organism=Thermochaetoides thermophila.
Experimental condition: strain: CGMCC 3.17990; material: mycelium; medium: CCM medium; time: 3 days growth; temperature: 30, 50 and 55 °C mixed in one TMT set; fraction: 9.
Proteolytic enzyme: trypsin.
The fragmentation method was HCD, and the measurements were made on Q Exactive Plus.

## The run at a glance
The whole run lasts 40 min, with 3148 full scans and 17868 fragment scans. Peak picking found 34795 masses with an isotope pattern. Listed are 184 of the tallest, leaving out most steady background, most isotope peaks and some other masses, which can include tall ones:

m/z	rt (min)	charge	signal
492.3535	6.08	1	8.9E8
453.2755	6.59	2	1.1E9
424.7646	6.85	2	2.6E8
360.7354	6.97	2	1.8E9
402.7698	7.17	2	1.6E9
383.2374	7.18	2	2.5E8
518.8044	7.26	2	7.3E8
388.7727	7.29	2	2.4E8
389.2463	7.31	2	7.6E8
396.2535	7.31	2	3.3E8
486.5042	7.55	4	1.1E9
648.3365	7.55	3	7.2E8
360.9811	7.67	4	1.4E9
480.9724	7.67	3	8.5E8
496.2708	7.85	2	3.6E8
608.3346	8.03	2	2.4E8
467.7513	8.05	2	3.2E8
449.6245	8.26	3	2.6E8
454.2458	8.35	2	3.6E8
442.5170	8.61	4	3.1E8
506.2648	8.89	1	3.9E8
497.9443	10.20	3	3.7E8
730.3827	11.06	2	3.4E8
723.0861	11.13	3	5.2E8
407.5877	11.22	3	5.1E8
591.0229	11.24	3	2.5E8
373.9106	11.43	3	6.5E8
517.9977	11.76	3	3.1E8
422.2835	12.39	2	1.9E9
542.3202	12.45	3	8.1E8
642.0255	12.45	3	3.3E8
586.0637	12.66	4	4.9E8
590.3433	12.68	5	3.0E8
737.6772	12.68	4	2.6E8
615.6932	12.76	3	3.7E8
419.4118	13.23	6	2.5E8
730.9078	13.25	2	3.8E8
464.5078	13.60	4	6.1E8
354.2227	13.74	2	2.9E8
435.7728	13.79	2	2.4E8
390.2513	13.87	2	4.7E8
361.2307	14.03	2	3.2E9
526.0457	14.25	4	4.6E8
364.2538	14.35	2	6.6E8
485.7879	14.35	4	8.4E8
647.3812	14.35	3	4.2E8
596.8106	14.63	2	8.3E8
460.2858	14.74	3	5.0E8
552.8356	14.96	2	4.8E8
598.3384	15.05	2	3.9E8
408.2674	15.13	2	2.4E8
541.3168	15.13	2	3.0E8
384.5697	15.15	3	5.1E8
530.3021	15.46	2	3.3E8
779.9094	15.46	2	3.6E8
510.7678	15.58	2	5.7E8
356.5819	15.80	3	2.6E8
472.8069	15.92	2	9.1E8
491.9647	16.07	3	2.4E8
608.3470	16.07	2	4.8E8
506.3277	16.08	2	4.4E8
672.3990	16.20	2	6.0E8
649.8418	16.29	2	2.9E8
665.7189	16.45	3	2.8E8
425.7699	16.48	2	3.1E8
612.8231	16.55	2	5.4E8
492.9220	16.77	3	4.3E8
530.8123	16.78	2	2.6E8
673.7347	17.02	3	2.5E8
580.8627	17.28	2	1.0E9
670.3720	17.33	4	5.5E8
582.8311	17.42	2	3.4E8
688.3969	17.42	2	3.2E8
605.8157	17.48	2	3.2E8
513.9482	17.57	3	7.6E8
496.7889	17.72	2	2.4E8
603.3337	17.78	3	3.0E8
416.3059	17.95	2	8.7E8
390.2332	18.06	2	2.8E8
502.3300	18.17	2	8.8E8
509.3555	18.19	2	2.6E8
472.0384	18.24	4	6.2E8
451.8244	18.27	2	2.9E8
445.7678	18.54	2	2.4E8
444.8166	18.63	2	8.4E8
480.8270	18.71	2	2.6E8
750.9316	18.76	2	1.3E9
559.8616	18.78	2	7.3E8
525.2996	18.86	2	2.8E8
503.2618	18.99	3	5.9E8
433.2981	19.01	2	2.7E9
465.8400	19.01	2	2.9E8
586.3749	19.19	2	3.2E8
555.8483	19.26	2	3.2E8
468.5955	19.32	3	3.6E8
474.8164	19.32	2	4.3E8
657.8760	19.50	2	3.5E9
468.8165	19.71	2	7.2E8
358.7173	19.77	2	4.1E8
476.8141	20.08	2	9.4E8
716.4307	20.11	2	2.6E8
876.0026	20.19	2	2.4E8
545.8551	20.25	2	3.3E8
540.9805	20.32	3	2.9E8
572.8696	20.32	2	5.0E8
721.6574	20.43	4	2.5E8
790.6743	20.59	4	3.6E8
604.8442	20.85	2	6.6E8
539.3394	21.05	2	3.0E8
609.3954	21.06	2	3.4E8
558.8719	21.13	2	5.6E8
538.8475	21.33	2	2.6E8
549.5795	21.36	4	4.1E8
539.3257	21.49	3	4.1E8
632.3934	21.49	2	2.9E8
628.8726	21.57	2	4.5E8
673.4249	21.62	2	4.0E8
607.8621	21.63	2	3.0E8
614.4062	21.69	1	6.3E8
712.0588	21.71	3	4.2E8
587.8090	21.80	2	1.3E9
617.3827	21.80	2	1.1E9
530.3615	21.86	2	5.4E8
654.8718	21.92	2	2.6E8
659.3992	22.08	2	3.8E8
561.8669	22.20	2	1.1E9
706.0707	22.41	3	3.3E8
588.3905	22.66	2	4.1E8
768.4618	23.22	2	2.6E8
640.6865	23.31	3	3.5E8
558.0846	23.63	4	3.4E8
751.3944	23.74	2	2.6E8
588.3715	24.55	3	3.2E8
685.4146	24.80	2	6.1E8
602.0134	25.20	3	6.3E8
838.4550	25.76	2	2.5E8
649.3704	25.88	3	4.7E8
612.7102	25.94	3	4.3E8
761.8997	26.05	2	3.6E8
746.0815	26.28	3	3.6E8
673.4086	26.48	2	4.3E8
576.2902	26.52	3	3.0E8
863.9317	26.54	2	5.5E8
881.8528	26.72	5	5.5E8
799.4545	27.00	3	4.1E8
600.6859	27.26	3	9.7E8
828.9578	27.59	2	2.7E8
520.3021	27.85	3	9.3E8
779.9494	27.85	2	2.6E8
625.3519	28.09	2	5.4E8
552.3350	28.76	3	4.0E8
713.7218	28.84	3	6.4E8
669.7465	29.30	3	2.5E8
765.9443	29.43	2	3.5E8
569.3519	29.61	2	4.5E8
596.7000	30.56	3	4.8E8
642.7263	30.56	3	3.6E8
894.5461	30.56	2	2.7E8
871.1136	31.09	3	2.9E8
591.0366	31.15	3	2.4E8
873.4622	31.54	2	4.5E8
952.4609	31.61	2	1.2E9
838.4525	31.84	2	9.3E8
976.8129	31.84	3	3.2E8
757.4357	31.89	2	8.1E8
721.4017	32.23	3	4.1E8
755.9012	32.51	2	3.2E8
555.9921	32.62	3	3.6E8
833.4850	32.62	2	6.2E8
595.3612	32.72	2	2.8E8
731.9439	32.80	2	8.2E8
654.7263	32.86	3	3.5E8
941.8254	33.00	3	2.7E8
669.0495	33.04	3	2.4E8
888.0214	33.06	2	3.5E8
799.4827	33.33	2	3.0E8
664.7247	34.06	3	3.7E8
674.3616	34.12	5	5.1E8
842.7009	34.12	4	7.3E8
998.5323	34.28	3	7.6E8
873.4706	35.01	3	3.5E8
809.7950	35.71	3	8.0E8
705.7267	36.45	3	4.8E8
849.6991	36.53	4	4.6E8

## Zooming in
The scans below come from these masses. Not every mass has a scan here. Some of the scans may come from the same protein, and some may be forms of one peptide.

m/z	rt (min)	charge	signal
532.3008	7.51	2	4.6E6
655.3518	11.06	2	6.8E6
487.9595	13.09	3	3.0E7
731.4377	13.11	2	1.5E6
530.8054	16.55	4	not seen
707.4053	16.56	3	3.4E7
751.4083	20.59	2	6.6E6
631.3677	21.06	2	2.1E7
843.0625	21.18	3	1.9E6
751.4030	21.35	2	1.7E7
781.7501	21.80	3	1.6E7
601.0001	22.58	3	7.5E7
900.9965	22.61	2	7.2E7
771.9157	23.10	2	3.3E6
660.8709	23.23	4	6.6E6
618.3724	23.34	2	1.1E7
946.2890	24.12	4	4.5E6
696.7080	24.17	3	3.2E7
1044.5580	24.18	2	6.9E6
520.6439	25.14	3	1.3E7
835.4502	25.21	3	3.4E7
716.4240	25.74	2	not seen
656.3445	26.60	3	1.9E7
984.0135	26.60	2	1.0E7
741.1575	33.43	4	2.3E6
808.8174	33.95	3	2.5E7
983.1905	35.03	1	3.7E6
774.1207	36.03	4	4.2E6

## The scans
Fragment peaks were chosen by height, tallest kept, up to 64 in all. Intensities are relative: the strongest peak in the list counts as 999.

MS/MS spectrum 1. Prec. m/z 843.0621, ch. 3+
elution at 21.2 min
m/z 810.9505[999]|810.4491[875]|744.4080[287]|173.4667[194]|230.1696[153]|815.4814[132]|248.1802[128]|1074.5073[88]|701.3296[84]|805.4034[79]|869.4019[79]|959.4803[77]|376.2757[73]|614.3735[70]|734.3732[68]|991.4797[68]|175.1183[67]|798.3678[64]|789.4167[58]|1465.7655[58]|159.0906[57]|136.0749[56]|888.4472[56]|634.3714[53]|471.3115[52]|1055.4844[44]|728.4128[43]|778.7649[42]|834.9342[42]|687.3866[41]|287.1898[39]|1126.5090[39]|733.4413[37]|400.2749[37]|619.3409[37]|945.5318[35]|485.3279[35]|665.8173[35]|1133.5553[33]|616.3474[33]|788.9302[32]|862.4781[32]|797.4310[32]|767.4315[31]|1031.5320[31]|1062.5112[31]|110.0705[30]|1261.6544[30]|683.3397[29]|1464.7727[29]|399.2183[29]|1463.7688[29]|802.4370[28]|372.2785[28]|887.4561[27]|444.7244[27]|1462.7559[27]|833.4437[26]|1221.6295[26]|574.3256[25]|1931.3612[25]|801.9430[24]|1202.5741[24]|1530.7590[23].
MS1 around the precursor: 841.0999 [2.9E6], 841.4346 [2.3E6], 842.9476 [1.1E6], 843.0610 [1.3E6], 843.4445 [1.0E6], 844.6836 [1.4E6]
Assignment: [+229.1629]-AALENC[+57.0215]ADQQAAWADC[+57.0215]M[+15.9949]K[+229.1629]
Reliability: highly likely
Could also be: none in contention
Source protein: Autophagy-related protein 6 (CTHT_0054680, G0SBT1, Chaetomium thermophilum)
Fragment ions: 159.0906: immonium W, 230.1696: intact tag, 376.2757: y1, 485.3279: b3, 614.3735: b4, 619.3409: y3-CH4SO, 683.3397: y3, 728.4128: b5, 734.3732: y4-CH4SO, 798.3678: y4, 805.4034: y5-CH4SO, 869.4019: y5, 888.4472: b6, 959.4803: b7, 991.4797: y6-CH4SO, 1055.4844: y6, 1074.5073: b8, 1133.5553: y8-CH4SO, 1202.5741: b9

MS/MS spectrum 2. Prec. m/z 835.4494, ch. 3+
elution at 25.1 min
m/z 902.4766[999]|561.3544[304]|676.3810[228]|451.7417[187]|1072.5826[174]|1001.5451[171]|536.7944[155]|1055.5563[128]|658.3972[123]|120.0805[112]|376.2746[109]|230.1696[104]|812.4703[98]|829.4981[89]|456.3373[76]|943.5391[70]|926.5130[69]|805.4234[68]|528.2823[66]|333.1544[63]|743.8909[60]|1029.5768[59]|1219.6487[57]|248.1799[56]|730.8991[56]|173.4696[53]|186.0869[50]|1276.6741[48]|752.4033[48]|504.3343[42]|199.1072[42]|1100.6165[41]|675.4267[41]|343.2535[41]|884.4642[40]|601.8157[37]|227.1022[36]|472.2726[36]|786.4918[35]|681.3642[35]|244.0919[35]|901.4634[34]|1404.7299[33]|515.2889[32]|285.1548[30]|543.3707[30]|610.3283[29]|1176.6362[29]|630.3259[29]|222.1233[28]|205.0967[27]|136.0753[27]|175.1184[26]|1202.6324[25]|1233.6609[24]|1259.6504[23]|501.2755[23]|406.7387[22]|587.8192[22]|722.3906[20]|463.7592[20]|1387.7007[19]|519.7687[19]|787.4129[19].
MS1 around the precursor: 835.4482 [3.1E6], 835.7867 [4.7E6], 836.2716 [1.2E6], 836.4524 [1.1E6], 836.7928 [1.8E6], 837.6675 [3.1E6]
Assignment: unassigned

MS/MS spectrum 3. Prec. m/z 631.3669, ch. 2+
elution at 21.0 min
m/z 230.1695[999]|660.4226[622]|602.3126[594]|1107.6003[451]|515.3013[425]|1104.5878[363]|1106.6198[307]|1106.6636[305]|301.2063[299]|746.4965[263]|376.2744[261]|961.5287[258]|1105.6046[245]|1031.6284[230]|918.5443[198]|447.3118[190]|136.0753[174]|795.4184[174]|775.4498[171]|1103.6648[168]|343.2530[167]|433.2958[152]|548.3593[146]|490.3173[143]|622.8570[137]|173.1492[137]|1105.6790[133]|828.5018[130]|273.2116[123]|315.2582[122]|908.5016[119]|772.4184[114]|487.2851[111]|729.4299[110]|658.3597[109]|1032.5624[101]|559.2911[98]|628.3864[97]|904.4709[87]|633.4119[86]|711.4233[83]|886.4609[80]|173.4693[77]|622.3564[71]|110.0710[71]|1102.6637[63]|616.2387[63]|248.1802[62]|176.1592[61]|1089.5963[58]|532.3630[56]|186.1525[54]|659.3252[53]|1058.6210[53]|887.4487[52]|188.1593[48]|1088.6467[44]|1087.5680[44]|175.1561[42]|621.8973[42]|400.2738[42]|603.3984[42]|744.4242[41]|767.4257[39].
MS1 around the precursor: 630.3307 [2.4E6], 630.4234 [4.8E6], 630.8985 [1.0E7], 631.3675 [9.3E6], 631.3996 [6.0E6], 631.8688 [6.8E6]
Assignment: [+229.1629]-AWDGLNK[+229.1629]
Reliability: almost certain
Could also be: none in contention
Source protein: Actin cytoskeleton-regulatory complex protein PAN1 (CTHT_0023240, G0S4R3, Chaetomium thermophilum)
Fragment ions: 230.1695: intact tag, 273.2116: a1, 301.2063: b1, 376.2744: y1, 487.2851: b2, 490.3173: y2, 602.3126: b3, 603.3984: y3, 622.3564: precursor-H2O²⁺, 622.8570: precursor-NH3²⁺, 660.4226: y4, 744.4242: a5, 772.4184: b5, 775.4498: y5, 886.4609: b6, 961.5287: y6

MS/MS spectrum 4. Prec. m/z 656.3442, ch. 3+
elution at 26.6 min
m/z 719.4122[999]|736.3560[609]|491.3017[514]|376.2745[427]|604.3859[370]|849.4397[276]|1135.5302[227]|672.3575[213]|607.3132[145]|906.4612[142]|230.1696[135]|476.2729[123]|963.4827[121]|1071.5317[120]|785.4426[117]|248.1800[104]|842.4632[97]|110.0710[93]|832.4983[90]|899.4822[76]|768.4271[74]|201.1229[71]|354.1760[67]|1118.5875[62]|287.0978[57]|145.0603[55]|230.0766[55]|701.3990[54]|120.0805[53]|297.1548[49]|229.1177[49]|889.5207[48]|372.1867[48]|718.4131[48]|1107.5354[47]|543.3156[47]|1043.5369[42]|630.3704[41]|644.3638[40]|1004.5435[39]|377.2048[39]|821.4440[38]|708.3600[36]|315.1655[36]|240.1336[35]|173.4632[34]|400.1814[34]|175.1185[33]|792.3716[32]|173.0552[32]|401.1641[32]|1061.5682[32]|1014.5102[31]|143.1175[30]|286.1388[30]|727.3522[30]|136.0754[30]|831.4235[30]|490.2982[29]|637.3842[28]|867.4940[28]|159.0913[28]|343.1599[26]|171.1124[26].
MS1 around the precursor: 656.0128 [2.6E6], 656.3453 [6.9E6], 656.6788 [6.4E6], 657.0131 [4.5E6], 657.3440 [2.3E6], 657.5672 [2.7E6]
Assignment: [+229.1629]-M[+15.9949]VMEIGGN[+0.9840]GIDLDK[+229.1629]
Reliability: almost certain
Could also be: none in contention
Source protein: fumarate reductase (NADH) (CTHT_0054940, G0SBV6, Chaetomium thermophilum)
Fragment ions: 143.1175: int. IG-CO, 145.0603: int. GN[+0.9840]-CO, 171.1124: int. IG, 173.0552: int. GN[+0.9840], 201.1229: int. ID-CO, 229.1177: int. ID, 230.0766: int. GGN[+0.9840], 230.1696: intact tag, 286.1388: int. N[+0.9840]GI, 287.0978: int. GGN[+0.9840]G, 343.1599: int. IGGN[+0.9840], 376.2745: y1, 377.2048: b1, 401.1641: int. N[+0.9840]GID, 476.2729: b2, 491.3017: y2, 543.3156: b3-CH4SO, 604.3859: y3, 607.3132: b3, 672.3575: b4-CH4SO, 701.3990: y4-H2O, 708.3600: a4, 719.4122: y4, 736.3560: b4, 785.4426: b5-CH4SO, 821.4440: a5, 831.4235: b5-H2O, 832.4983: y5, 842.4632: b6-CH4SO, 849.4397: b5, 889.5207: y6, 899.4822: b7-CH4SO, 906.4612: b6, 963.4827: b7, 1004.5435: y7, 1014.5102: b8-CH4SO, 1061.5682: y8, 1071.5317: b9-CH4SO, 1107.5354: a9, 1118.5875: y9, 1135.5302: b9

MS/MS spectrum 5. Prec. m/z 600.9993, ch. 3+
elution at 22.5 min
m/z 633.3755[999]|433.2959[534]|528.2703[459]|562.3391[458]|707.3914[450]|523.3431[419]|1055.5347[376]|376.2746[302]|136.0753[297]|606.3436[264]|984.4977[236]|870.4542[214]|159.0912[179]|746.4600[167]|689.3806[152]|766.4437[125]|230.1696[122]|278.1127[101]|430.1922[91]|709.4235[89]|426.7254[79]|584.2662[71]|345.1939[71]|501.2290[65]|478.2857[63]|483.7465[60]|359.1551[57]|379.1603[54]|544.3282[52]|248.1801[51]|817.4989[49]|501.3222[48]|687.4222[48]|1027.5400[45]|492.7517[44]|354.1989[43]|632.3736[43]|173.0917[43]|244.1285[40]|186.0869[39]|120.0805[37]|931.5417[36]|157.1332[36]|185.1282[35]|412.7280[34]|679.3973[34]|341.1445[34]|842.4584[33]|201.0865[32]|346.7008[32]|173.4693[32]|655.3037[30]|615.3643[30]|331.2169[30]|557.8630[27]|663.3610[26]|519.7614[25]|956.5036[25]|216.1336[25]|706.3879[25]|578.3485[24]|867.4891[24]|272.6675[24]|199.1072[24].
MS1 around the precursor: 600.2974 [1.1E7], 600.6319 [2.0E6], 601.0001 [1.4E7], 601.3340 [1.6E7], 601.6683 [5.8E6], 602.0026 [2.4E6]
Assignment: [+229.1629]-TFQTYNAIAEGK[+229.1629]
Reliability: almost certain
Could also be: none in contention
Source protein: fumarate reductase (NADH) (CTHT_0054940, G0SBV6, Chaetomium thermophilum)
Fragment ions: 120.0805: immonium F, 136.0753: immonium Y, 157.1332: int. AI-CO, 173.0917: int. AE-CO, 185.1282: int. AI, 186.0869: int. NA, 201.0865: int. AE, 230.1696: intact tag, 272.6675: y3-H2O²⁺, 278.1127: int. YN, 331.2169: b1, 376.2746: y1, 379.1603: int. TYN, 433.2959: y2, 478.2857: b2, 544.3282: y3-H2O, 562.3391: y3, 578.3485: a3, 606.3436: b3, 615.3643: y4-H2O, 633.3755: y4, 679.3973: a4, 689.3806: b4-H2O, 707.3914: b4, 746.4600: y5, 817.4989: y6, 842.4584: a5, 870.4542: b5, 931.5417: y7, 956.5036: a6, 984.4977: b6, 1027.5400: a7, 1055.5347: b7

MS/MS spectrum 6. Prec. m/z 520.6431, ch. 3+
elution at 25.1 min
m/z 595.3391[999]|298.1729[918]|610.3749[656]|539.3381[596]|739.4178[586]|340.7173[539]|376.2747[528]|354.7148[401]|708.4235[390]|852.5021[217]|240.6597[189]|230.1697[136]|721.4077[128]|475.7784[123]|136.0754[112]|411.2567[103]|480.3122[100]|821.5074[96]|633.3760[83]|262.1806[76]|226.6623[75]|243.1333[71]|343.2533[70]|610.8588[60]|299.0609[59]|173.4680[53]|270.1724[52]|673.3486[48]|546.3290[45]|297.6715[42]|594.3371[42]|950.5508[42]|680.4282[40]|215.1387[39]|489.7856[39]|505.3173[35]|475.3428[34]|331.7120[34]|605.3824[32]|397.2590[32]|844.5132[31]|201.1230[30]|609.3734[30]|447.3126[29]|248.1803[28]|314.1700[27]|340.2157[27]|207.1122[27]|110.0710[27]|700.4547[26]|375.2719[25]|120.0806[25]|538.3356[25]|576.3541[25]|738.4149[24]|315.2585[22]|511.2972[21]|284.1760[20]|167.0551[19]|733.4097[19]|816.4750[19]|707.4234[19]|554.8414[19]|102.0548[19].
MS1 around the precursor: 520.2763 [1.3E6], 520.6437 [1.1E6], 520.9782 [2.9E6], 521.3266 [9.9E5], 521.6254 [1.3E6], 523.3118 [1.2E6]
Assignment: [+229.1629]-LHDILEAYK[+229.1629]
Reliability: almost certain
Could also be: none in contention
Source protein: Autophagy-related protein 6 (CTHT_0054680, G0SBT1, Chaetomium thermophilum)
Fragment ions: 102.0548: immonium E, 110.0710: immonium H, 136.0754: immonium Y, 215.1387: int. LE-CO, 230.1697: intact tag, 240.6597: b2²⁺, 243.1333: int. LE, 270.1724: y2²⁺, 298.1729: b3²⁺, 314.1700: int. LEA, 315.2585: a1, 343.2533: b1, 354.7148: b4²⁺, 376.2747: y1, 411.2567: b5²⁺, 475.7784: b6²⁺, 480.3122: b2, 511.2972: b7²⁺, 539.3381: y2, 595.3391: b3, 610.3749: y3, 680.4282: a4, 708.4235: b4, 721.4077: y4-H2O, 739.4178: y4, 821.5074: b5, 852.5021: y5, 950.5508: b6

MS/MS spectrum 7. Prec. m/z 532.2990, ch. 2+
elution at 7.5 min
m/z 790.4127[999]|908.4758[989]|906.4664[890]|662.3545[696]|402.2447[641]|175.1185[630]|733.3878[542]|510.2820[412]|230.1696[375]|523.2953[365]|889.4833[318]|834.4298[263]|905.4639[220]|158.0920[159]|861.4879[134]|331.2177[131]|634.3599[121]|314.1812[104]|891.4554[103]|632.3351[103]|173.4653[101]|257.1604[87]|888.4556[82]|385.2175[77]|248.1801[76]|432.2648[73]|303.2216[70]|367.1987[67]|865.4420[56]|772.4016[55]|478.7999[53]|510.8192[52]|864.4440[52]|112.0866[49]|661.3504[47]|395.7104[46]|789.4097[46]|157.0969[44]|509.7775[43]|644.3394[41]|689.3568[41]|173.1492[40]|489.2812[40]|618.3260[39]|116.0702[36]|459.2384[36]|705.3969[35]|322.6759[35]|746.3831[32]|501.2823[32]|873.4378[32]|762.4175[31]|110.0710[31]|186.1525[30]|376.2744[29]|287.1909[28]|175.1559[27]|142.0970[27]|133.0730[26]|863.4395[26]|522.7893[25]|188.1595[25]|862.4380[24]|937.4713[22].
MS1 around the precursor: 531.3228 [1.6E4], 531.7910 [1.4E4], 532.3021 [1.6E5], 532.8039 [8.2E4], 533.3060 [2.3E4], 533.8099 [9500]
Assignment: [+229.1629]-TTTEAGVR
Reliability: almost certain
Could also be: none in contention
Source protein: U4/U6 snRNA-associated-splicing factor PRP24 (CTHT_0047040, G0S9S9, Chaetomium thermophilum)
Fragment ions: 112.0866: immonium R-NH3, 157.0969: int. GV, 158.0920: y1-NH3, 175.1185: y1, 230.1696: intact tag, 257.1604: y2-NH3, 303.2216: a1, 314.1812: y3-NH3, 331.2177: b1, 367.1987: y7²⁺, 385.2175: y4-NH3, 402.2447: y4, 432.2648: b2, 523.2953: precursor-H2O²⁺, 632.3351: y6, 634.3599: a4, 644.3394: b4-H2O, 662.3545: b4, 705.3969: a5, 733.3878: b5, 762.4175: a6, 772.4016: b6-H2O, 790.4127: b6, 861.4879: a7, 889.4833: b7

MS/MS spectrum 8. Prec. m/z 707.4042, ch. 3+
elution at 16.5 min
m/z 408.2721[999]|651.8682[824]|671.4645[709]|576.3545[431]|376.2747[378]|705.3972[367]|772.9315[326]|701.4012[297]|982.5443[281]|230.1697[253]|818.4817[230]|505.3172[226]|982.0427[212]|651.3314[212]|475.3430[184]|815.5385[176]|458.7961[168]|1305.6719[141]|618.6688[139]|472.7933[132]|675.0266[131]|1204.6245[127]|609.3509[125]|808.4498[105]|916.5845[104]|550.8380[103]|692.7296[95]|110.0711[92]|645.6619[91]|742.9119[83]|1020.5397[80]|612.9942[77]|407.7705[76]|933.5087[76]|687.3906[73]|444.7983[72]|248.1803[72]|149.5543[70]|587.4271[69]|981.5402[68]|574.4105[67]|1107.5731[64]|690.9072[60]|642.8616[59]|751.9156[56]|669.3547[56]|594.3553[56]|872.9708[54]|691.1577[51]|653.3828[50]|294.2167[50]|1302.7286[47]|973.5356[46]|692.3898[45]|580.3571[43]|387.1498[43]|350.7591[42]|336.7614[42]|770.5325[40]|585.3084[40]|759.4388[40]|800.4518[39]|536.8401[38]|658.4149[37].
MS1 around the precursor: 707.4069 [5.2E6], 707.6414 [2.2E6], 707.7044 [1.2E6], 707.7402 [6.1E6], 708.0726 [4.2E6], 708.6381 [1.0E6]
Assignment: [+229.1629]-K[+229.1629]IDTPSSDLEAEK[+229.1629]
Reliability: almost certain
Could also be: none in contention
Source protein: Actin cytoskeleton-regulatory complex protein PAN1 (CTHT_0023240, G0S4R3, Chaetomium thermophilum)
Fragment ions: 230.1697: intact tag, 294.2167: b1²⁺, 350.7591: b2²⁺, 376.2747: y1, 387.1498: int. PSSD, 408.2721: b3²⁺, 458.7961: b4²⁺, 505.3172: y2, 550.8380: b6²⁺, 576.3545: y3, 587.4271: b1, 594.3553: b7²⁺, 642.8616: b8-H2O²⁺, 651.8682: b8²⁺, 687.3906: y4-H2O, 701.4012: precursor-H2O³⁺, 705.3972: y4, 772.9315: b10²⁺, 808.4498: b11²⁺, 815.5385: b3, 818.4817: y5, 872.9708: b12²⁺, 916.5845: b4, 933.5087: y6, 1020.5397: y7, 1107.5731: y8, 1204.6245: y9, 1302.7286: b8, 1305.6719: y10

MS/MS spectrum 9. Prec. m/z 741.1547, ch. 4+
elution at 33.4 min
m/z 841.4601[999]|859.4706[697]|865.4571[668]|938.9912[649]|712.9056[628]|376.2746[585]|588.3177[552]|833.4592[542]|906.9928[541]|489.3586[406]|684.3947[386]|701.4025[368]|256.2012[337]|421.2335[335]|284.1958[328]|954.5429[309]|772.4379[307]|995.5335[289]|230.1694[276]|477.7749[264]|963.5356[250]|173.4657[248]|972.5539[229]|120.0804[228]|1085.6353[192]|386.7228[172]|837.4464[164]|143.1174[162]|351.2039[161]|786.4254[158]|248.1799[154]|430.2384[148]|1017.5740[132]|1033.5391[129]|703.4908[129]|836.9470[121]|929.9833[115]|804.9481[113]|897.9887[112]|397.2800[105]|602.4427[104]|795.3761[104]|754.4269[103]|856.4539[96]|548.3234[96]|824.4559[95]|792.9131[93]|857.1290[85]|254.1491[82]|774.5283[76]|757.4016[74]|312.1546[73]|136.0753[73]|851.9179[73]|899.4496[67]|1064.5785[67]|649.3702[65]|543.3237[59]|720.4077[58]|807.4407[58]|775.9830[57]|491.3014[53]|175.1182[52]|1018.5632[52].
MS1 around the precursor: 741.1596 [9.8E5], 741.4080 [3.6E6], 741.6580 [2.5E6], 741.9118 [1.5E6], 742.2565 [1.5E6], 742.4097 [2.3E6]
Assignment: [+229.1629]-SAAELASILFGTM[+15.9949]GPPRPLSATGDK[+229.1629]
Reliability: almost certain
Could also be: none in contention
Source protein: Actin cytoskeleton-regulatory complex protein PAN1 (CTHT_0023240, G0S4R3, Chaetomium thermophilum)
Fragment ions: 120.0804: immonium F, 230.1694: intact tag, 376.2746: y1, 491.3014: y2, 548.3234: y3, 588.3177: b4, 649.3702: y4, 684.3947: y11²⁺, 701.4025: b5, 712.9056: y12²⁺, 720.4077: y5, 754.4269: b6-H2O, 772.4379: b6, 786.4254: y13²⁺, 804.9481: y14-CH4SO²⁺, 807.4407: y6, 833.4592: y15-CH4SO²⁺, 836.9470: y14²⁺, 837.4464: y14²⁺+i, 841.4601: b7-H2O, 856.4539: y15-H2O²⁺, 859.4706: b7, 865.4571: y15²⁺, 906.9928: y16-CH4SO²⁺, 929.9833: y16-H2O²⁺, 938.9912: y16²⁺, 954.5429: b8-H2O, 963.5356: y17-CH4SO²⁺, 972.5539: b8, 995.5335: y17²⁺, 1017.5740: y8, 1085.6353: b9

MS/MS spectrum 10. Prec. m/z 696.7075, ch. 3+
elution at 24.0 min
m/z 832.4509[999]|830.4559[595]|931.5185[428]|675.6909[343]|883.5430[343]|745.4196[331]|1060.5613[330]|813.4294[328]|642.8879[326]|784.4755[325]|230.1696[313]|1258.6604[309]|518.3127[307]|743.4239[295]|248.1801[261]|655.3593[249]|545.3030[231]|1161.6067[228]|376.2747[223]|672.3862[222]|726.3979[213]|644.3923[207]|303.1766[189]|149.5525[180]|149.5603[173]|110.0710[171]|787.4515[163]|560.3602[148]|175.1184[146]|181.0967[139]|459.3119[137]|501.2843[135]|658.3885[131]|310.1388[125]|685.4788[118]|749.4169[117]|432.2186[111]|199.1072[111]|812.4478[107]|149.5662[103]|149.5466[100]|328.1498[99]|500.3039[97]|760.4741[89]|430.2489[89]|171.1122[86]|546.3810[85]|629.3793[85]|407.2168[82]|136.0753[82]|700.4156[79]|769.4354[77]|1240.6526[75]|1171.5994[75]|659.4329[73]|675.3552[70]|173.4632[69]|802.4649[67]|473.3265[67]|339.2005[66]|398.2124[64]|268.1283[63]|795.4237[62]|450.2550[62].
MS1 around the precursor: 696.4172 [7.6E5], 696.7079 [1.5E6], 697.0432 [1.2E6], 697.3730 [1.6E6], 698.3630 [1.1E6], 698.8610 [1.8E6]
Assignment: [+229.1629]-MATVDALPMVSPSRDLR
Reliability: less likely
Could also be: none in contention
Source protein: Uncharacterized protein (CTHT_0029360, G0S848, Chaetomium thermophilum), if the peptide is right
Fragment ions: 175.1184: y1, 230.1696: intact tag, 407.2168: y7-NH3²⁺, 726.3979: y6-NH3, 743.4239: y6, 812.4478: y7-H2O, 813.4294: y7-NH3, 830.4559: y7, 931.5185: b7, 1060.5613: y9, 1240.6526: b10-H2O, 1258.6604: b10

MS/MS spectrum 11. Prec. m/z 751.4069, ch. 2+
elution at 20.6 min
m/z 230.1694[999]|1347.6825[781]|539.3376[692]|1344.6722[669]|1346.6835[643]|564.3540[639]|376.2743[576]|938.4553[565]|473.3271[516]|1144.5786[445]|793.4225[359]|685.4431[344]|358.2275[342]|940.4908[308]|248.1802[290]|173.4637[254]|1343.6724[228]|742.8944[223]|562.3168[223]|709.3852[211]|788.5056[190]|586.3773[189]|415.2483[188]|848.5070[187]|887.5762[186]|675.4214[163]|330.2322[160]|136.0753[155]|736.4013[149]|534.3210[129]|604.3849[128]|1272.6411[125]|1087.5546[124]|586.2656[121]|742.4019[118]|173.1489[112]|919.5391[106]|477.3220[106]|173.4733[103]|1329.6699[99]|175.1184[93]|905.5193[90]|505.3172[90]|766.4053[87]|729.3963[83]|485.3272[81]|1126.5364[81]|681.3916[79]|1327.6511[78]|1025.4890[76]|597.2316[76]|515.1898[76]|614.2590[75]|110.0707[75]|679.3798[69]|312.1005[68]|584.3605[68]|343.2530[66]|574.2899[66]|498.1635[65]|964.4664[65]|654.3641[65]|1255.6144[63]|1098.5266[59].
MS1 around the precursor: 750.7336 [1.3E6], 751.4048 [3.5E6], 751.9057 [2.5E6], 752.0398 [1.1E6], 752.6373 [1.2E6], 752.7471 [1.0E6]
Assignment: [+229.1629]-QGFFGGN[+0.9840]STK[+229.1629]
Reliability: almost certain
Could also be: none in contention
Source protein: fumarate reductase (NADH) (CTHT_0054940, G0SBV6, Chaetomium thermophilum)
Fragment ions: 230.1694: intact tag, 330.2322: a1, 358.2275: b1, 376.2743: y1, 415.2483: b2, 477.3220: y2, 534.3210: a3, 562.3168: b3, 564.3540: y3, 679.3798: y4, 681.3916: a4, 709.3852: b4, 736.4013: y5, 742.4019: precursor-H2O²⁺, 742.8944: precursor-NH3²⁺, 766.4053: b5, 793.4225: y6, 938.4553: b7, 940.4908: y7, 1025.4890: b8, 1087.5546: y8, 1126.5364: b9, 1144.5786: y9

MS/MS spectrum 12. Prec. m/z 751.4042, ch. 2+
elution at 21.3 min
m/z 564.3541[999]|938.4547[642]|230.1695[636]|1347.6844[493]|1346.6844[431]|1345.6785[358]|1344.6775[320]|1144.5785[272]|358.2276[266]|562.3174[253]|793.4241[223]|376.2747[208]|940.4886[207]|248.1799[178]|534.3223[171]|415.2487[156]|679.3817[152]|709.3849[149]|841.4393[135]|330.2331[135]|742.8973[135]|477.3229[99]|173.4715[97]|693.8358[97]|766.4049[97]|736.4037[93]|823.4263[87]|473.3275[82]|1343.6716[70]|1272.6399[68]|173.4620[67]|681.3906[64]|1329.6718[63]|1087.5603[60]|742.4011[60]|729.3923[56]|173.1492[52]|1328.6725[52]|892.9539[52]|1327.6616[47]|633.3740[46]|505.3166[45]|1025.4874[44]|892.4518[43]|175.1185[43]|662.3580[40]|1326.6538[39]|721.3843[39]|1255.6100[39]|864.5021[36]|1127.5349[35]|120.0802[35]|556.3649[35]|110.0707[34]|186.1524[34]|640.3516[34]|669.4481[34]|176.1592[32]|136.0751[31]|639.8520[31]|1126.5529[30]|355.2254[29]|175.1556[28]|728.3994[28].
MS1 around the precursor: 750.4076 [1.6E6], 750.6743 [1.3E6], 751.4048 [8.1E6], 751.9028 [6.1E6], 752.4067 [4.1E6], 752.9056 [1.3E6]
Same precursor as scan 11. The peaks in common include that scan's y2, y3, y4, y5, y6, y7, y8 and y9.
Assignment: [+229.1629]-QGFFGGN[+0.9840]STK[+229.1629]
Reliability: almost certain
Could also be: none in contention
Source protein: fumarate reductase (NADH) (CTHT_0054940, G0SBV6, Chaetomium thermophilum)
Fragment ions: 120.0802: immonium F, 230.1695: intact tag, 330.2331: a1, 358.2276: b1, 376.2747: y1, 415.2487: b2, 477.3229: y2, 534.3223: a3, 562.3174: b3, 564.3541: y3, 662.3580: y4-NH3, 679.3817: y4, 681.3906: a4, 709.3849: b4, 736.4037: y5, 742.4011: precursor-H2O²⁺, 742.8973: precursor-NH3²⁺, 766.4049: b5, 793.4241: y6, 823.4263: b6, 938.4547: b7, 940.4886: y7, 1025.4874: b8, 1087.5603: y8, 1144.5785: y9

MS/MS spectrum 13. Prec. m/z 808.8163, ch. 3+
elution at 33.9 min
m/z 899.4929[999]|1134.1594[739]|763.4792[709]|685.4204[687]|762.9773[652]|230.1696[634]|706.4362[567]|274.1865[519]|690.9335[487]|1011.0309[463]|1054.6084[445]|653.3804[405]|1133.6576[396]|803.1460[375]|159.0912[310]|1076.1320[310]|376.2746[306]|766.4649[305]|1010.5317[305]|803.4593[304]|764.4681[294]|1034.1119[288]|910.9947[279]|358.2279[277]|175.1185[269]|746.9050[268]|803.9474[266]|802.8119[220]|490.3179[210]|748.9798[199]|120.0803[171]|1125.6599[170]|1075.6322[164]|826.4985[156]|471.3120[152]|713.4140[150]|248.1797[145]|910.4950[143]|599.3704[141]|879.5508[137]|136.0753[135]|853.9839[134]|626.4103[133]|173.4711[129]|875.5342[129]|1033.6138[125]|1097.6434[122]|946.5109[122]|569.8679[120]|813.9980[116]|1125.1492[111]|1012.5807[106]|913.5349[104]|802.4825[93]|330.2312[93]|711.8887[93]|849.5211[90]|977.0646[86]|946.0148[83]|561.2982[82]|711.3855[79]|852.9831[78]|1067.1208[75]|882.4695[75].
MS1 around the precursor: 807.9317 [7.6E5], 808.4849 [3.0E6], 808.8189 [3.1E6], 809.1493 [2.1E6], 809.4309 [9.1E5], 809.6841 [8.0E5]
Assignment: [+229.1629]-QLQNLLDK[+229.1629]IPQLASEVR at M+1
Reliability: almost certain
Could also be: none in contention
Source protein: Actin cytoskeleton-regulatory complex protein PAN1 (CTHT_0023240, G0S4R3, Chaetomium thermophilum)
Fragment ions: 175.1185: y1, 230.1696: intact tag, 274.1865: y2, 330.2312: a1, 358.2279: b1, 471.3120: b2, 561.2982: y5, 599.3704: b3, 685.4204: y10²⁺, 706.4362: b8²⁺, 713.4140: b4, 762.9773: b9²⁺, 763.4792: b9²⁺+i, 802.4825: precursor-H2O³⁺, 802.8119: precursor-NH3³⁺, 803.1460: precursor-NH3³⁺+i, 826.4985: b5, 875.5342: b11²⁺, 882.4695: y8-NH3, 899.4929: y8, 977.0646: y15²⁺, 1012.5807: y9, 1033.6138: y16²⁺, 1034.1119: y16²⁺+i, 1054.6084: b7, 1067.1208: b15-NH3²⁺, 1075.6322: b15²⁺, 1076.1320: b15²⁺+i

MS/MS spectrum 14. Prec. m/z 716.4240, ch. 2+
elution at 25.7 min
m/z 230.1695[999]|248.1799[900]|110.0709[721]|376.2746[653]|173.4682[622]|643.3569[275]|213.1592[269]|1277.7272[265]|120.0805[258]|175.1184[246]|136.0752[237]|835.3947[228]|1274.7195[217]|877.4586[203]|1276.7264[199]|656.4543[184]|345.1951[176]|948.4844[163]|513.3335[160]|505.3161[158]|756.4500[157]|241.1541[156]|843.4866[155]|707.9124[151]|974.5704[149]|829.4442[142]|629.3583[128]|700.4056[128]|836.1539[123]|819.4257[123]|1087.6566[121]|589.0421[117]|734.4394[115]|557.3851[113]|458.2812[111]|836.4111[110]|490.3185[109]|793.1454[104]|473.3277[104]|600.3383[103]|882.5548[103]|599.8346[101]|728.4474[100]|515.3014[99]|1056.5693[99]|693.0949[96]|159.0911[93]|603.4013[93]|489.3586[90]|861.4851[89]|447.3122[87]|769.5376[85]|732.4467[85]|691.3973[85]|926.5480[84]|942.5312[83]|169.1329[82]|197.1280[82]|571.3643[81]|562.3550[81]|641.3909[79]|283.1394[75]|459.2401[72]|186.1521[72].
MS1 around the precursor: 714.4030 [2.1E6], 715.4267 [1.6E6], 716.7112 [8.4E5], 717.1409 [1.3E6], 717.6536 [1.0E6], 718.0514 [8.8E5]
Assignment: [+229.1629]-DIIEELNK[+229.1629]
Reliability: almost certain
Could also be: none in contention
Source protein: KN homeodomain domain-containing protein (CTHT_0022770, G0S4G9, Chaetomium thermophilum)
Fragment ions: 230.1695: intact tag, 345.1951: b1, 376.2746: y1, 458.2812: b2, 490.3185: y2, 571.3643: b3, 603.4013: y3, 700.4056: b4, 707.9124: precursor-NH3²⁺, 732.4467: y4, 829.4442: b5, 861.4851: y5, 942.5312: b6, 974.5704: y6, 1056.5693: b7, 1087.6566: y7

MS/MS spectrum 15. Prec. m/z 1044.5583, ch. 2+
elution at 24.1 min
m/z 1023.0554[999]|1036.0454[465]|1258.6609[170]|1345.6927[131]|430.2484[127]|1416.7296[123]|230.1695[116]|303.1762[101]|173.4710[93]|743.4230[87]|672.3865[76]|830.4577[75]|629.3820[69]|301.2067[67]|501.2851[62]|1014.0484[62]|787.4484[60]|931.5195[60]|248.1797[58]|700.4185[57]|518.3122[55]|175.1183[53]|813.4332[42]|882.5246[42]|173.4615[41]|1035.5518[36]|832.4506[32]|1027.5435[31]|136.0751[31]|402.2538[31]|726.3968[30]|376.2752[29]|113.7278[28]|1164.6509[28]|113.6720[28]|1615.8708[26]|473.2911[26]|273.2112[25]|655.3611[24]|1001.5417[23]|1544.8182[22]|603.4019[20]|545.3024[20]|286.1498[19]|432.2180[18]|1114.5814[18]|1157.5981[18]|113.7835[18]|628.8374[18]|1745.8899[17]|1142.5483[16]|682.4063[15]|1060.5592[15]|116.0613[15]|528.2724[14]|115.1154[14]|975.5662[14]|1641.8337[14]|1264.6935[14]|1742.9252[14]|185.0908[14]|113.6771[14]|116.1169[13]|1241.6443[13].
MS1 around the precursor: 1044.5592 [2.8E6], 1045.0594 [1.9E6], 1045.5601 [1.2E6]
Assignment: [+229.1629]-MATVDALPMVSPSRDLR
Reliability: about even
Could also be: none in contention
Source protein: Uncharacterized protein (CTHT_0029360, G0S848, Chaetomium thermophilum), if the peptide is right
Fragment ions: 175.1183: y1, 230.1695: intact tag, 726.3968: y6-NH3, 743.4230: y6, 813.4332: y7-NH3, 830.4577: y7, 931.5195: b7, 1035.5518: precursor-H2O²⁺, 1036.0454: precursor-NH3²⁺, 1060.5592: y9, 1157.5981: y10, 1258.6609: b10, 1345.6927: b11

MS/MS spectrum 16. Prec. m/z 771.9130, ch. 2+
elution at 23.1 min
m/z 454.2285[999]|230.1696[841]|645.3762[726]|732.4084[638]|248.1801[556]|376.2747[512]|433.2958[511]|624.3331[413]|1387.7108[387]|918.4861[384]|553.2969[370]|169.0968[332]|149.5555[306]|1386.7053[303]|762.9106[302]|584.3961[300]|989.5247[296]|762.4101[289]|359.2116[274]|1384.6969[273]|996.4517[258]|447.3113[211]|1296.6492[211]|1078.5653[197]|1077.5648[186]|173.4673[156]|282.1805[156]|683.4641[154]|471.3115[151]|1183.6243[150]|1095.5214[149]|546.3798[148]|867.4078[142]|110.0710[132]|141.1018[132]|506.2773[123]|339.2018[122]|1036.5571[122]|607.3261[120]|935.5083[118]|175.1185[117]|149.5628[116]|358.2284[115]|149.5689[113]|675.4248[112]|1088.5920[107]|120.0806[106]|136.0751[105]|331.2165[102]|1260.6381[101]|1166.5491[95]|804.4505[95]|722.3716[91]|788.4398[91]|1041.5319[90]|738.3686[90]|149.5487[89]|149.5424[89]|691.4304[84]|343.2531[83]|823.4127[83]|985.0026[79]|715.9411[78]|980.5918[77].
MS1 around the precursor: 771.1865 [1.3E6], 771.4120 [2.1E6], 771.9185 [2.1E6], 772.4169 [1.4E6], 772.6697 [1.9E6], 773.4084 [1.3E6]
Assignment: [+229.1629]-EFTMEEVAK[+229.1629] at M+1
Reliability: highly likely
Could also be: none in contention
Source protein: fumarate reductase (NADH) (CTHT_0054940, G0SBV6, Chaetomium thermophilum)
Fragment ions: 120.0806: immonium F, 230.1696: intact tag, 331.2165: a1, 359.2116: b1, 376.2747: y1, 447.3113: y2, 506.2773: b2, 546.3798: y3, 607.3261: b3, 675.4248: y4, 738.3686: b4, 762.4101: precursor-H2O²⁺, 762.9106: precursor-NH3²⁺, 867.4078: b5, 918.4861: y6-NH3, 935.5083: y6, 996.4517: b6, 1036.5571: y7, 1095.5214: b7, 1166.5491: b8, 1183.6243: y8

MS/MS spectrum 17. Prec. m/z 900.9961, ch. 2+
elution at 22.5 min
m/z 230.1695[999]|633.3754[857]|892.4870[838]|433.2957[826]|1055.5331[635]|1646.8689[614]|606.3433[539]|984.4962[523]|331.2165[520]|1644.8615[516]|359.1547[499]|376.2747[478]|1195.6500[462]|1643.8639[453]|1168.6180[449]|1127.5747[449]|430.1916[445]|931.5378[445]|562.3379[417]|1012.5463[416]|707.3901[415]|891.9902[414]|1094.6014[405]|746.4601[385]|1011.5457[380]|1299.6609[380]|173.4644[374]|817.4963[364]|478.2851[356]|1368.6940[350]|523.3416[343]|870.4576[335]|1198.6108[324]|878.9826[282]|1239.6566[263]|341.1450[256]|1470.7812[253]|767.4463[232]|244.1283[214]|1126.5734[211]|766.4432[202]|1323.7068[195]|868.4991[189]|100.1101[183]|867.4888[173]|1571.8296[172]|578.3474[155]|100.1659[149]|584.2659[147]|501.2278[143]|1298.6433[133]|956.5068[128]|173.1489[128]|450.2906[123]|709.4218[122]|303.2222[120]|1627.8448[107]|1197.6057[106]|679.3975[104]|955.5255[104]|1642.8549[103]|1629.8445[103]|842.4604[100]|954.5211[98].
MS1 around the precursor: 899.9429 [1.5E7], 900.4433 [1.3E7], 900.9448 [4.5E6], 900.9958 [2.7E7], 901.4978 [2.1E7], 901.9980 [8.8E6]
The same neutral mass as scan 5, at another charge and at about the same time. The peaks in common include scan 5's b7, y1, y2, y3, y4, y5, y6 and y7.
Assignment: [+229.1629]-TFQTYNAIAEGK[+229.1629]
Reliability: almost certain
Could also be: none in contention
Source protein: fumarate reductase (NADH) (CTHT_0054940, G0SBV6, Chaetomium thermophilum)
Fragment ions: 230.1695: intact tag, 303.2222: a1, 331.2165: b1, 376.2747: y1, 433.2957: y2, 450.2906: a2, 478.2851: b2, 562.3379: y3, 578.3474: a3, 606.3433: b3, 633.3754: y4, 679.3975: a4, 707.3901: b4, 746.4601: y5, 817.4963: y6, 842.4604: a5, 870.4576: b5, 891.9902: precursor-H2O²⁺, 892.4870: precursor-NH3²⁺, 931.5378: y7, 956.5068: a6, 984.4962: b6, 1055.5331: b7, 1094.6014: y8, 1168.6180: b8, 1195.6500: y9, 1239.6566: b9, 1323.7068: y10, 1368.6940: b10, 1470.7812: y11

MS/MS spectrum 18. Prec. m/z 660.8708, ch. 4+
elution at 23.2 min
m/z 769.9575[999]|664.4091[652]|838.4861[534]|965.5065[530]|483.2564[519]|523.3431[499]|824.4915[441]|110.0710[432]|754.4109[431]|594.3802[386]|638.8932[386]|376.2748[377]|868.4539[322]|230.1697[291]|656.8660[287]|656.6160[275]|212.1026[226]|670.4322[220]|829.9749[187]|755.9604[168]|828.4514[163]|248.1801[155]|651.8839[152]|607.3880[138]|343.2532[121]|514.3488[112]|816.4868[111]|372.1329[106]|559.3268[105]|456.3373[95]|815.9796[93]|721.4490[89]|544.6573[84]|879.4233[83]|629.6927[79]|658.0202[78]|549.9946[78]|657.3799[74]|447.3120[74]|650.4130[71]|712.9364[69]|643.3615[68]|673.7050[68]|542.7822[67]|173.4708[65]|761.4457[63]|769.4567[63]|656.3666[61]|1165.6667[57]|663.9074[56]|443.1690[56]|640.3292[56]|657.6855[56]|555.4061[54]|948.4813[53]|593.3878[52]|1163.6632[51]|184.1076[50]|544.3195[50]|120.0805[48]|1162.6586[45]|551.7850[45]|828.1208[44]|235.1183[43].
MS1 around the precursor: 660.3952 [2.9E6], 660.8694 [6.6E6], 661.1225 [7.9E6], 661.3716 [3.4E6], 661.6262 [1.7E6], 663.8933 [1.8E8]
Assignment: [+229.1629]-LIVDK[+229.1629]WNPNHPNC[+57.0215]AFK[+229.1629]
Reliability: almost certain
Could also be: none in contention
Source protein: Nucleoporin NUP57 (NUP57, G0S0R2, Chaetomium thermophilum)
Fragment ions: 110.0710: immonium H, 120.0805: immonium F, 184.1076: int. NP-CO, 212.1026: int. NP, 230.1697: intact tag, 235.1183: int. HP, 343.2532: b1, 372.1329: int. PNC[+57.0215], 376.2748: y1, 443.1690: int. PNC[+57.0215]A, 456.3373: b2, 483.2564: y6²⁺, 514.3488: b5²⁺, 523.3431: y2, 551.7850: y7²⁺, 555.4061: b3, 559.3268: b10³⁺, 594.3802: y3, 607.3880: b6²⁺, 629.6927: b12³⁺, 656.3666: precursor-H2O⁴⁺, 656.6160: precursor-NH3⁴⁺, 656.8660: precursor-NH3⁴⁺+i, 657.6855: y12³⁺, 658.0202: y12³⁺+i, 664.4091: b7²⁺, 670.4322: b4, 712.9364: b8²⁺, 754.4109: y4, 761.4457: b9-NH3²⁺, 769.9575: b9²⁺, 829.9749: b10-NH3²⁺, 838.4861: b10²⁺, 868.4539: y5, 948.4813: y6-NH3, 965.5065: y6

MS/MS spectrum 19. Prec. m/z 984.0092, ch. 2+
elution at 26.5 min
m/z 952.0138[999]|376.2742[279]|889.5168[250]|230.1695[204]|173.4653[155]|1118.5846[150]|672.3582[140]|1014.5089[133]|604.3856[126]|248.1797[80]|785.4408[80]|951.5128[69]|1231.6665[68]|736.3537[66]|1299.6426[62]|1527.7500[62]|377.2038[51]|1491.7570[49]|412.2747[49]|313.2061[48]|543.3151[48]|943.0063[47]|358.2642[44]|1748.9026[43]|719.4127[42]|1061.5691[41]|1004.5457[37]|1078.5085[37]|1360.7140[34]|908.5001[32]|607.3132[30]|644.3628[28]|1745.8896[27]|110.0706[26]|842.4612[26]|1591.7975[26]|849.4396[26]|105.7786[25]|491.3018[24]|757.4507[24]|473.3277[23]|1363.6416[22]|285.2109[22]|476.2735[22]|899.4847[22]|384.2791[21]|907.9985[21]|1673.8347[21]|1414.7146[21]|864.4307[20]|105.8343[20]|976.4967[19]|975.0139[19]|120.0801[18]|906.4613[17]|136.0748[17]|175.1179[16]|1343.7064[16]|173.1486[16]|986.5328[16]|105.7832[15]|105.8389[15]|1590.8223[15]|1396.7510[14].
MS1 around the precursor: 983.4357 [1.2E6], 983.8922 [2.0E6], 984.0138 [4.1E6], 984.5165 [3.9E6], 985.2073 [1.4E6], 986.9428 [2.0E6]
The same neutral mass as scan 4, at another charge and at about the same time. Shared peaks include scan 4's y1, y2, y3, y4, y6, y7, y8 and y9.
Assignment: [+229.1629]-M[+15.9949]VMEIGGN[+0.9840]GIDLDK[+229.1629]
Reliability: almost certain
Could also be: none in contention
Source protein: fumarate reductase (NADH) (CTHT_0054940, G0SBV6, Chaetomium thermophilum)
Fragment ions: 230.1695: intact tag, 358.2642: y1-H2O, 376.2742: y1, 377.2038: b1, 412.2747: b2-CH4SO, 476.2735: b2, 491.3018: y2, 543.3151: b3-CH4SO, 604.3856: y3, 607.3132: b3, 672.3582: b4-CH4SO, 719.4127: y4, 736.3537: b4, 785.4408: b5-CH4SO, 842.4612: b6-CH4SO, 849.4396: b5, 889.5168: y6, 899.4847: b7-CH4SO, 906.4613: b6, 952.0138: precursor-CH4SO²⁺, 975.0139: precursor-H2O²⁺, 986.5328: y7-H2O, 1004.5457: y7, 1014.5089: b8-CH4SO, 1061.5691: y8, 1078.5085: b8, 1118.5846: y9, 1231.6665: y10, 1299.6426: b11-CH4SO, 1360.7140: y11, 1363.6416: b11, 1491.7570: y12, 1527.7500: b13-CH4SO, 1590.8223: y13

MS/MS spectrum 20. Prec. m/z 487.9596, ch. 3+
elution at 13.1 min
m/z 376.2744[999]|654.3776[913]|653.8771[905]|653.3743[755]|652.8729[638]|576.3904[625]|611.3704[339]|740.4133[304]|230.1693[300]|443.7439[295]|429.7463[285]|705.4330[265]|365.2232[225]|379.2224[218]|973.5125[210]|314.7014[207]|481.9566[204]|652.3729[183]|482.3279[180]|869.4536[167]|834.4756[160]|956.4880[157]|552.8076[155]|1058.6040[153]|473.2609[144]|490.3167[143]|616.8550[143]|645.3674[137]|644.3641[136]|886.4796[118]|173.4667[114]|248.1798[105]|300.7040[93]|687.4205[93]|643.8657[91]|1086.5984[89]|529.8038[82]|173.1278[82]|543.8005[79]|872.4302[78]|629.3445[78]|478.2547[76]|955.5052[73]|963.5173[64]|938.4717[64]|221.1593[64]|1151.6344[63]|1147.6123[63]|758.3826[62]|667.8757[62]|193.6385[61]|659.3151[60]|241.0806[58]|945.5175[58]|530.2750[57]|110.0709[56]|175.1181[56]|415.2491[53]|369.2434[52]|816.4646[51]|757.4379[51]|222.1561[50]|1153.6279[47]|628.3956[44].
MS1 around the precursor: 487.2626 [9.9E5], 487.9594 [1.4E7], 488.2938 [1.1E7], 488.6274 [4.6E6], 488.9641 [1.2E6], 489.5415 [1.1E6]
Assignment: [+229.1629]-RLEEESIK[+229.1629]
Reliability: almost certain
Could also be: none in contention
Source protein: Actin cytoskeleton-regulatory complex protein PAN1 (CTHT_0023240, G0S4R3, Chaetomium thermophilum)
Fragment ions: 193.6385: b1²⁺, 230.1693: intact tag, 314.7014: b3²⁺, 376.2744: y1, 379.2224: b4²⁺, 443.7439: b5²⁺, 473.2609: y6-H2O²⁺, 478.2547: b6-H2O²⁺, 481.9566: precursor-H2O³⁺, 482.3279: b2-NH3, 529.8038: y7-H2O²⁺, 543.8005: b7²⁺, 576.3904: y3, 611.3704: b3-NH3, 628.3956: b3, 687.4205: y4-H2O, 705.4330: y4, 740.4133: b4-NH3, 757.4379: b4, 816.4646: y5-H2O, 834.4756: y5, 869.4536: b5-NH3, 886.4796: b5, 945.5175: a6, 955.5052: b6-H2O, 956.4880: b6-NH3, 963.5173: y6, 973.5125: b6, 1058.6040: a7, 1086.5984: b7

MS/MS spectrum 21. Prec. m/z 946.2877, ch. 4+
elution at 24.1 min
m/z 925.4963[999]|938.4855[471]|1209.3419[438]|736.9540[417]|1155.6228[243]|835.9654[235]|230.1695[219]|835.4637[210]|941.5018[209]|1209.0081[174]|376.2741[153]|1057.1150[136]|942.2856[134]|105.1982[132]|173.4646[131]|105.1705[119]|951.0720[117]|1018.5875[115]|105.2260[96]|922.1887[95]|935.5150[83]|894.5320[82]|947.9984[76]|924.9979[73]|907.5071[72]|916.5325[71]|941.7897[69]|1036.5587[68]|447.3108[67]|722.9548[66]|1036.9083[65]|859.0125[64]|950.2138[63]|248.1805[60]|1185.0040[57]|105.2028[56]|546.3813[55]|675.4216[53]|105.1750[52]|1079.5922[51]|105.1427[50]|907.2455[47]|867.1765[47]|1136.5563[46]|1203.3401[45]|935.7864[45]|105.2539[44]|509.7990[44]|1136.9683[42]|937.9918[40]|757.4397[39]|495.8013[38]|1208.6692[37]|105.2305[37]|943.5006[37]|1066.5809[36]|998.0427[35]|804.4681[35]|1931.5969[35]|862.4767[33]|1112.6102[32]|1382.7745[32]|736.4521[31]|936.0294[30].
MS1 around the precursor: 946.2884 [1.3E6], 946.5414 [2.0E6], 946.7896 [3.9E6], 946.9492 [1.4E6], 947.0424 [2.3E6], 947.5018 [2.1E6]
Assignment: [+229.1629]-K[+229.1629]ESSQPK[+229.1629]PFAIPDK[+229.1629]EFTMEEVAK[+229.1629]
Reliability: almost certain
Could also be: none in contention
Source protein: fumarate reductase (NADH) (CTHT_0054940, G0SBV6, Chaetomium thermophilum)
Fragment ions: 230.1695: intact tag, 376.2741: y1, 447.3108: y2, 509.7990: b5²⁺, 546.3813: y3, 675.4216: y4, 736.9540: b7²⁺, 804.4681: y5, 835.4637: y10²⁺, 835.9654: y10²⁺+i, 859.0125: b9²⁺, 867.1765: b15³⁺, 894.5320: b10²⁺, 922.1887: y18³⁺, 941.5018: y12²⁺, 941.7897: precursor-H2O⁴⁺, 951.0720: b11²⁺, 998.0427: y13²⁺, 1018.5875: b5, 1036.5587: y7, 1057.1150: b13²⁺, 1079.5922: b20³⁺, 1112.6102: b21³⁺, 1155.6228: y16²⁺, 1382.7745: y18²⁺

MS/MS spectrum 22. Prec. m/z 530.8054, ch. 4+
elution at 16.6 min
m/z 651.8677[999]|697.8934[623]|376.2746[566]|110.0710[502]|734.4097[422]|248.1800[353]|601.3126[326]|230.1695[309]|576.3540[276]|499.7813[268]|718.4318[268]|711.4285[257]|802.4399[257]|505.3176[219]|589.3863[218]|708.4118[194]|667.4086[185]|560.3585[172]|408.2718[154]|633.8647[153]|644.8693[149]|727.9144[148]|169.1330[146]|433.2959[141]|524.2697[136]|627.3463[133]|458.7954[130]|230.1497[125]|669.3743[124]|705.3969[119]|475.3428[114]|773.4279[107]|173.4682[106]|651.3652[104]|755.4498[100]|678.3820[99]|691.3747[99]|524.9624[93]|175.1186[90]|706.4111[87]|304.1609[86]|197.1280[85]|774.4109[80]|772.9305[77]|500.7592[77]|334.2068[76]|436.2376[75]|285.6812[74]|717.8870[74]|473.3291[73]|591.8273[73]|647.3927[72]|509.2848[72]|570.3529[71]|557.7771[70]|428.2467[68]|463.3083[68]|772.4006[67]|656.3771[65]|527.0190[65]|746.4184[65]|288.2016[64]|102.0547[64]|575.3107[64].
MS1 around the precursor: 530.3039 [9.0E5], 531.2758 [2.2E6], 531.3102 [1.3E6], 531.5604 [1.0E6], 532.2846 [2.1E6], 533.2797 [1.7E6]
The same neutral mass as scan 8, at another charge and at about the same time. The peaks in common include scan 8's b3²⁺, b4²⁺, b8²⁺, b10²⁺, y1, y2, y3 and y4.
Assignment: [+229.1629]-K[+229.1629]IDTPSSDLEAEK[+229.1629]
Reliability: almost certain
Could also be: none in contention
Source protein: Actin cytoskeleton-regulatory complex protein PAN1 (CTHT_0023240, G0S4R3, Chaetomium thermophilum)
Fragment ions: 102.0547: immonium E, 230.1695: intact tag, 376.2746: y1, 408.2718: b3²⁺, 458.7954: b4²⁺, 505.3176: y2, 576.3540: y3, 651.8677: b8²⁺, 705.3969: y4, 708.4118: b9²⁺, 772.9305: b10²⁺, 773.4279: b10²⁺+i

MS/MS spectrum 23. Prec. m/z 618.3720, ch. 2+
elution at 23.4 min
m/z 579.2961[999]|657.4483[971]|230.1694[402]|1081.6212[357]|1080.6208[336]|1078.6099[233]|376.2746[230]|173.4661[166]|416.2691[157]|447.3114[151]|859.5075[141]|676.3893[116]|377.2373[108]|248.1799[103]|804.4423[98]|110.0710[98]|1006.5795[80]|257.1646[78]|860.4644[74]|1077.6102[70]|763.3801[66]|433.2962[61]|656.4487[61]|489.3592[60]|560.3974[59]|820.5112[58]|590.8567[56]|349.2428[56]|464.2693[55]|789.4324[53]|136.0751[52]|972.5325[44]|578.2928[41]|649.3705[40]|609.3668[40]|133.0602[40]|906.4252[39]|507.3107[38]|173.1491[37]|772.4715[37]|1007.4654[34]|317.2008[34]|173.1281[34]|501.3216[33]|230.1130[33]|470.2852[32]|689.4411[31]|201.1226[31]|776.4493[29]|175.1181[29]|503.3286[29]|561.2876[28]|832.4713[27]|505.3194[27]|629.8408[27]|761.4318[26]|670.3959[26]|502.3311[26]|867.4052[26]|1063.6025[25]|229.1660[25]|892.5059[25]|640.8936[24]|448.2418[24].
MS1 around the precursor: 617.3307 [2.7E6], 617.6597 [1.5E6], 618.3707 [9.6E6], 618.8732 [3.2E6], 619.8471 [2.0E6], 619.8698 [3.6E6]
Assignment: [+229.1629]-FSDPLAK[+229.1629]
Reliability: almost certain
Could also be: none in contention
Source protein: U4/U6 snRNA-associated-splicing factor PRP24 (CTHT_0047040, G0S9S9, Chaetomium thermophilum)
Fragment ions: 230.1694: intact tag, 349.2428: a1, 376.2746: y1, 377.2373: b1, 447.3114: y2, 464.2693: b2, 560.3974: y3, 561.2876: b3-H2O, 579.2961: b3, 609.3668: precursor-H2O²⁺, 657.4483: y4, 761.4318: a5, 772.4715: y5, 789.4324: b5, 832.4713: a6, 859.5075: y6, 860.4644: b6

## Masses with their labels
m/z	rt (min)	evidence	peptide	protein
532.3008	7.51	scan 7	[+229.1629]-TTTEAGVR	U4/U6 snRNA-associated-splicing factor PRP24 (G0S9S9)
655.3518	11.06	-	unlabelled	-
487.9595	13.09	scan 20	[+229.1629]-RLEEESIK[+229.1629]	Actin cytoskeleton-regulatory complex protein PAN1 (G0S4R3)
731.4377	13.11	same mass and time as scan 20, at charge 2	[+229.1629]-RLEEESIK[+229.1629]	Actin cytoskeleton-regulatory complex protein PAN1 (G0S4R3)
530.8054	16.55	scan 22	[+229.1629]-K[+229.1629]IDTPSSDLEAEK[+229.1629]	Actin cytoskeleton-regulatory complex protein PAN1 (G0S4R3)
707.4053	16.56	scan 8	[+229.1629]-K[+229.1629]IDTPSSDLEAEK[+229.1629]	Actin cytoskeleton-regulatory complex protein PAN1 (G0S4R3)
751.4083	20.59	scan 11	[+229.1629]-QGFFGGN[+0.9840]STK[+229.1629]	fumarate reductase (NADH) (G0SBV6)
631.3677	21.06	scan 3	[+229.1629]-AWDGLNK[+229.1629]	Actin cytoskeleton-regulatory complex protein PAN1 (G0S4R3)
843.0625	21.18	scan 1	[+229.1629]-AALENC[+57.0215]ADQQAAWADC[+57.0215]M[+15.9949]K[+229.1629]	Autophagy-related protein 6 (G0SBT1)
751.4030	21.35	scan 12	[+229.1629]-QGFFGGN[+0.9840]STK[+229.1629]	fumarate reductase (NADH) (G0SBV6)
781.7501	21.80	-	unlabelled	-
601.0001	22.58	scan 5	[+229.1629]-TFQTYNAIAEGK[+229.1629]	fumarate reductase (NADH) (G0SBV6)
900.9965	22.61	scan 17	[+229.1629]-TFQTYNAIAEGK[+229.1629]	fumarate reductase (NADH) (G0SBV6)
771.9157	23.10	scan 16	[+229.1629]-EFTMEEVAK[+229.1629] at M+1	fumarate reductase (NADH) (G0SBV6)
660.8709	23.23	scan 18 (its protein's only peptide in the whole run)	[+229.1629]-LIVDK[+229.1629]WNPNHPNC[+57.0215]AFK[+229.1629]	NUP57 (rests on one peptide)
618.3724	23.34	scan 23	[+229.1629]-FSDPLAK[+229.1629]	U4/U6 snRNA-associated-splicing factor PRP24 (G0S9S9)
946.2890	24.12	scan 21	[+229.1629]-K[+229.1629]ESSQPK[+229.1629]PFAIPDK[+229.1629]EFTMEEVAK[+229.1629]	fumarate reductase (NADH) (G0SBV6)
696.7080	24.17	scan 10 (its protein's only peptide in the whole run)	[+229.1629]-MATVDALPMVSPSRDLR (only a guess)	Uncharacterized protein (G0S848), if the peptide is right (rests on one peptide)
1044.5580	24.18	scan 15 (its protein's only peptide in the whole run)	[+229.1629]-MATVDALPMVSPSRDLR (only a guess)	Uncharacterized protein (G0S848), if the peptide is right (rests on one peptide)
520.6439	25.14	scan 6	[+229.1629]-LHDILEAYK[+229.1629]	Autophagy-related protein 6 (G0SBT1)
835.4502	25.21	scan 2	unlabelled	-
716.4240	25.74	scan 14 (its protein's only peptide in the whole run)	[+229.1629]-DIIEELNK[+229.1629]	KN homeodomain domain-containing protein (G0S4G9) (rests on one peptide)
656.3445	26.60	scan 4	[+229.1629]-M[+15.9949]VMEIGGN[+0.9840]GIDLDK[+229.1629]	fumarate reductase (NADH) (G0SBV6)
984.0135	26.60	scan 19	[+229.1629]-M[+15.9949]VMEIGGN[+0.9840]GIDLDK[+229.1629]	fumarate reductase (NADH) (G0SBV6)
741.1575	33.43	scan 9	[+229.1629]-SAAELASILFGTM[+15.9949]GPPRPLSATGDK[+229.1629]	Actin cytoskeleton-regulatory complex protein PAN1 (G0S4R3)
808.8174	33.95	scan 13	[+229.1629]-QLQNLLDK[+229.1629]IPQLASEVR at M+1	Actin cytoskeleton-regulatory complex protein PAN1 (G0S4R3)
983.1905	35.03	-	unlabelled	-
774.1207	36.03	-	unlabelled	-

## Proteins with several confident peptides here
- Scans 1 and 6: 2 peptides of Autophagy-related protein 6 (CTHT_0054680, G0SBT1, Chaetomium thermophilum). These scans cover residues 114-122 and 131-148 of its 328 residues.
- Scans 3, 8, 9, 13, 20 and 22: 5 peptides of Actin cytoskeleton-regulatory complex protein PAN1 (CTHT_0023240, G0S4R3, Chaetomium thermophilum). These scans cover residues 446-452, 697-713, 776-796 and 1312-1336 of its 1466 residues.
- Scans 4, 5, 11, 12, 16, 17, 19 and 21: 5 peptides of fumarate reductase (NADH) (CTHT_0054940, G0SBV6, Chaetomium thermophilum). These scans cover residues 35-44, 232-245, 358-369 and 528-550 of its 624 residues.
- Scans 7 and 23: 2 peptides of U4/U6 snRNA-associated-splicing factor PRP24 (CTHT_0047040, G0S9S9, Chaetomium thermophilum). These scans cover residues 124-131 and 750-756 of its 1069 residues.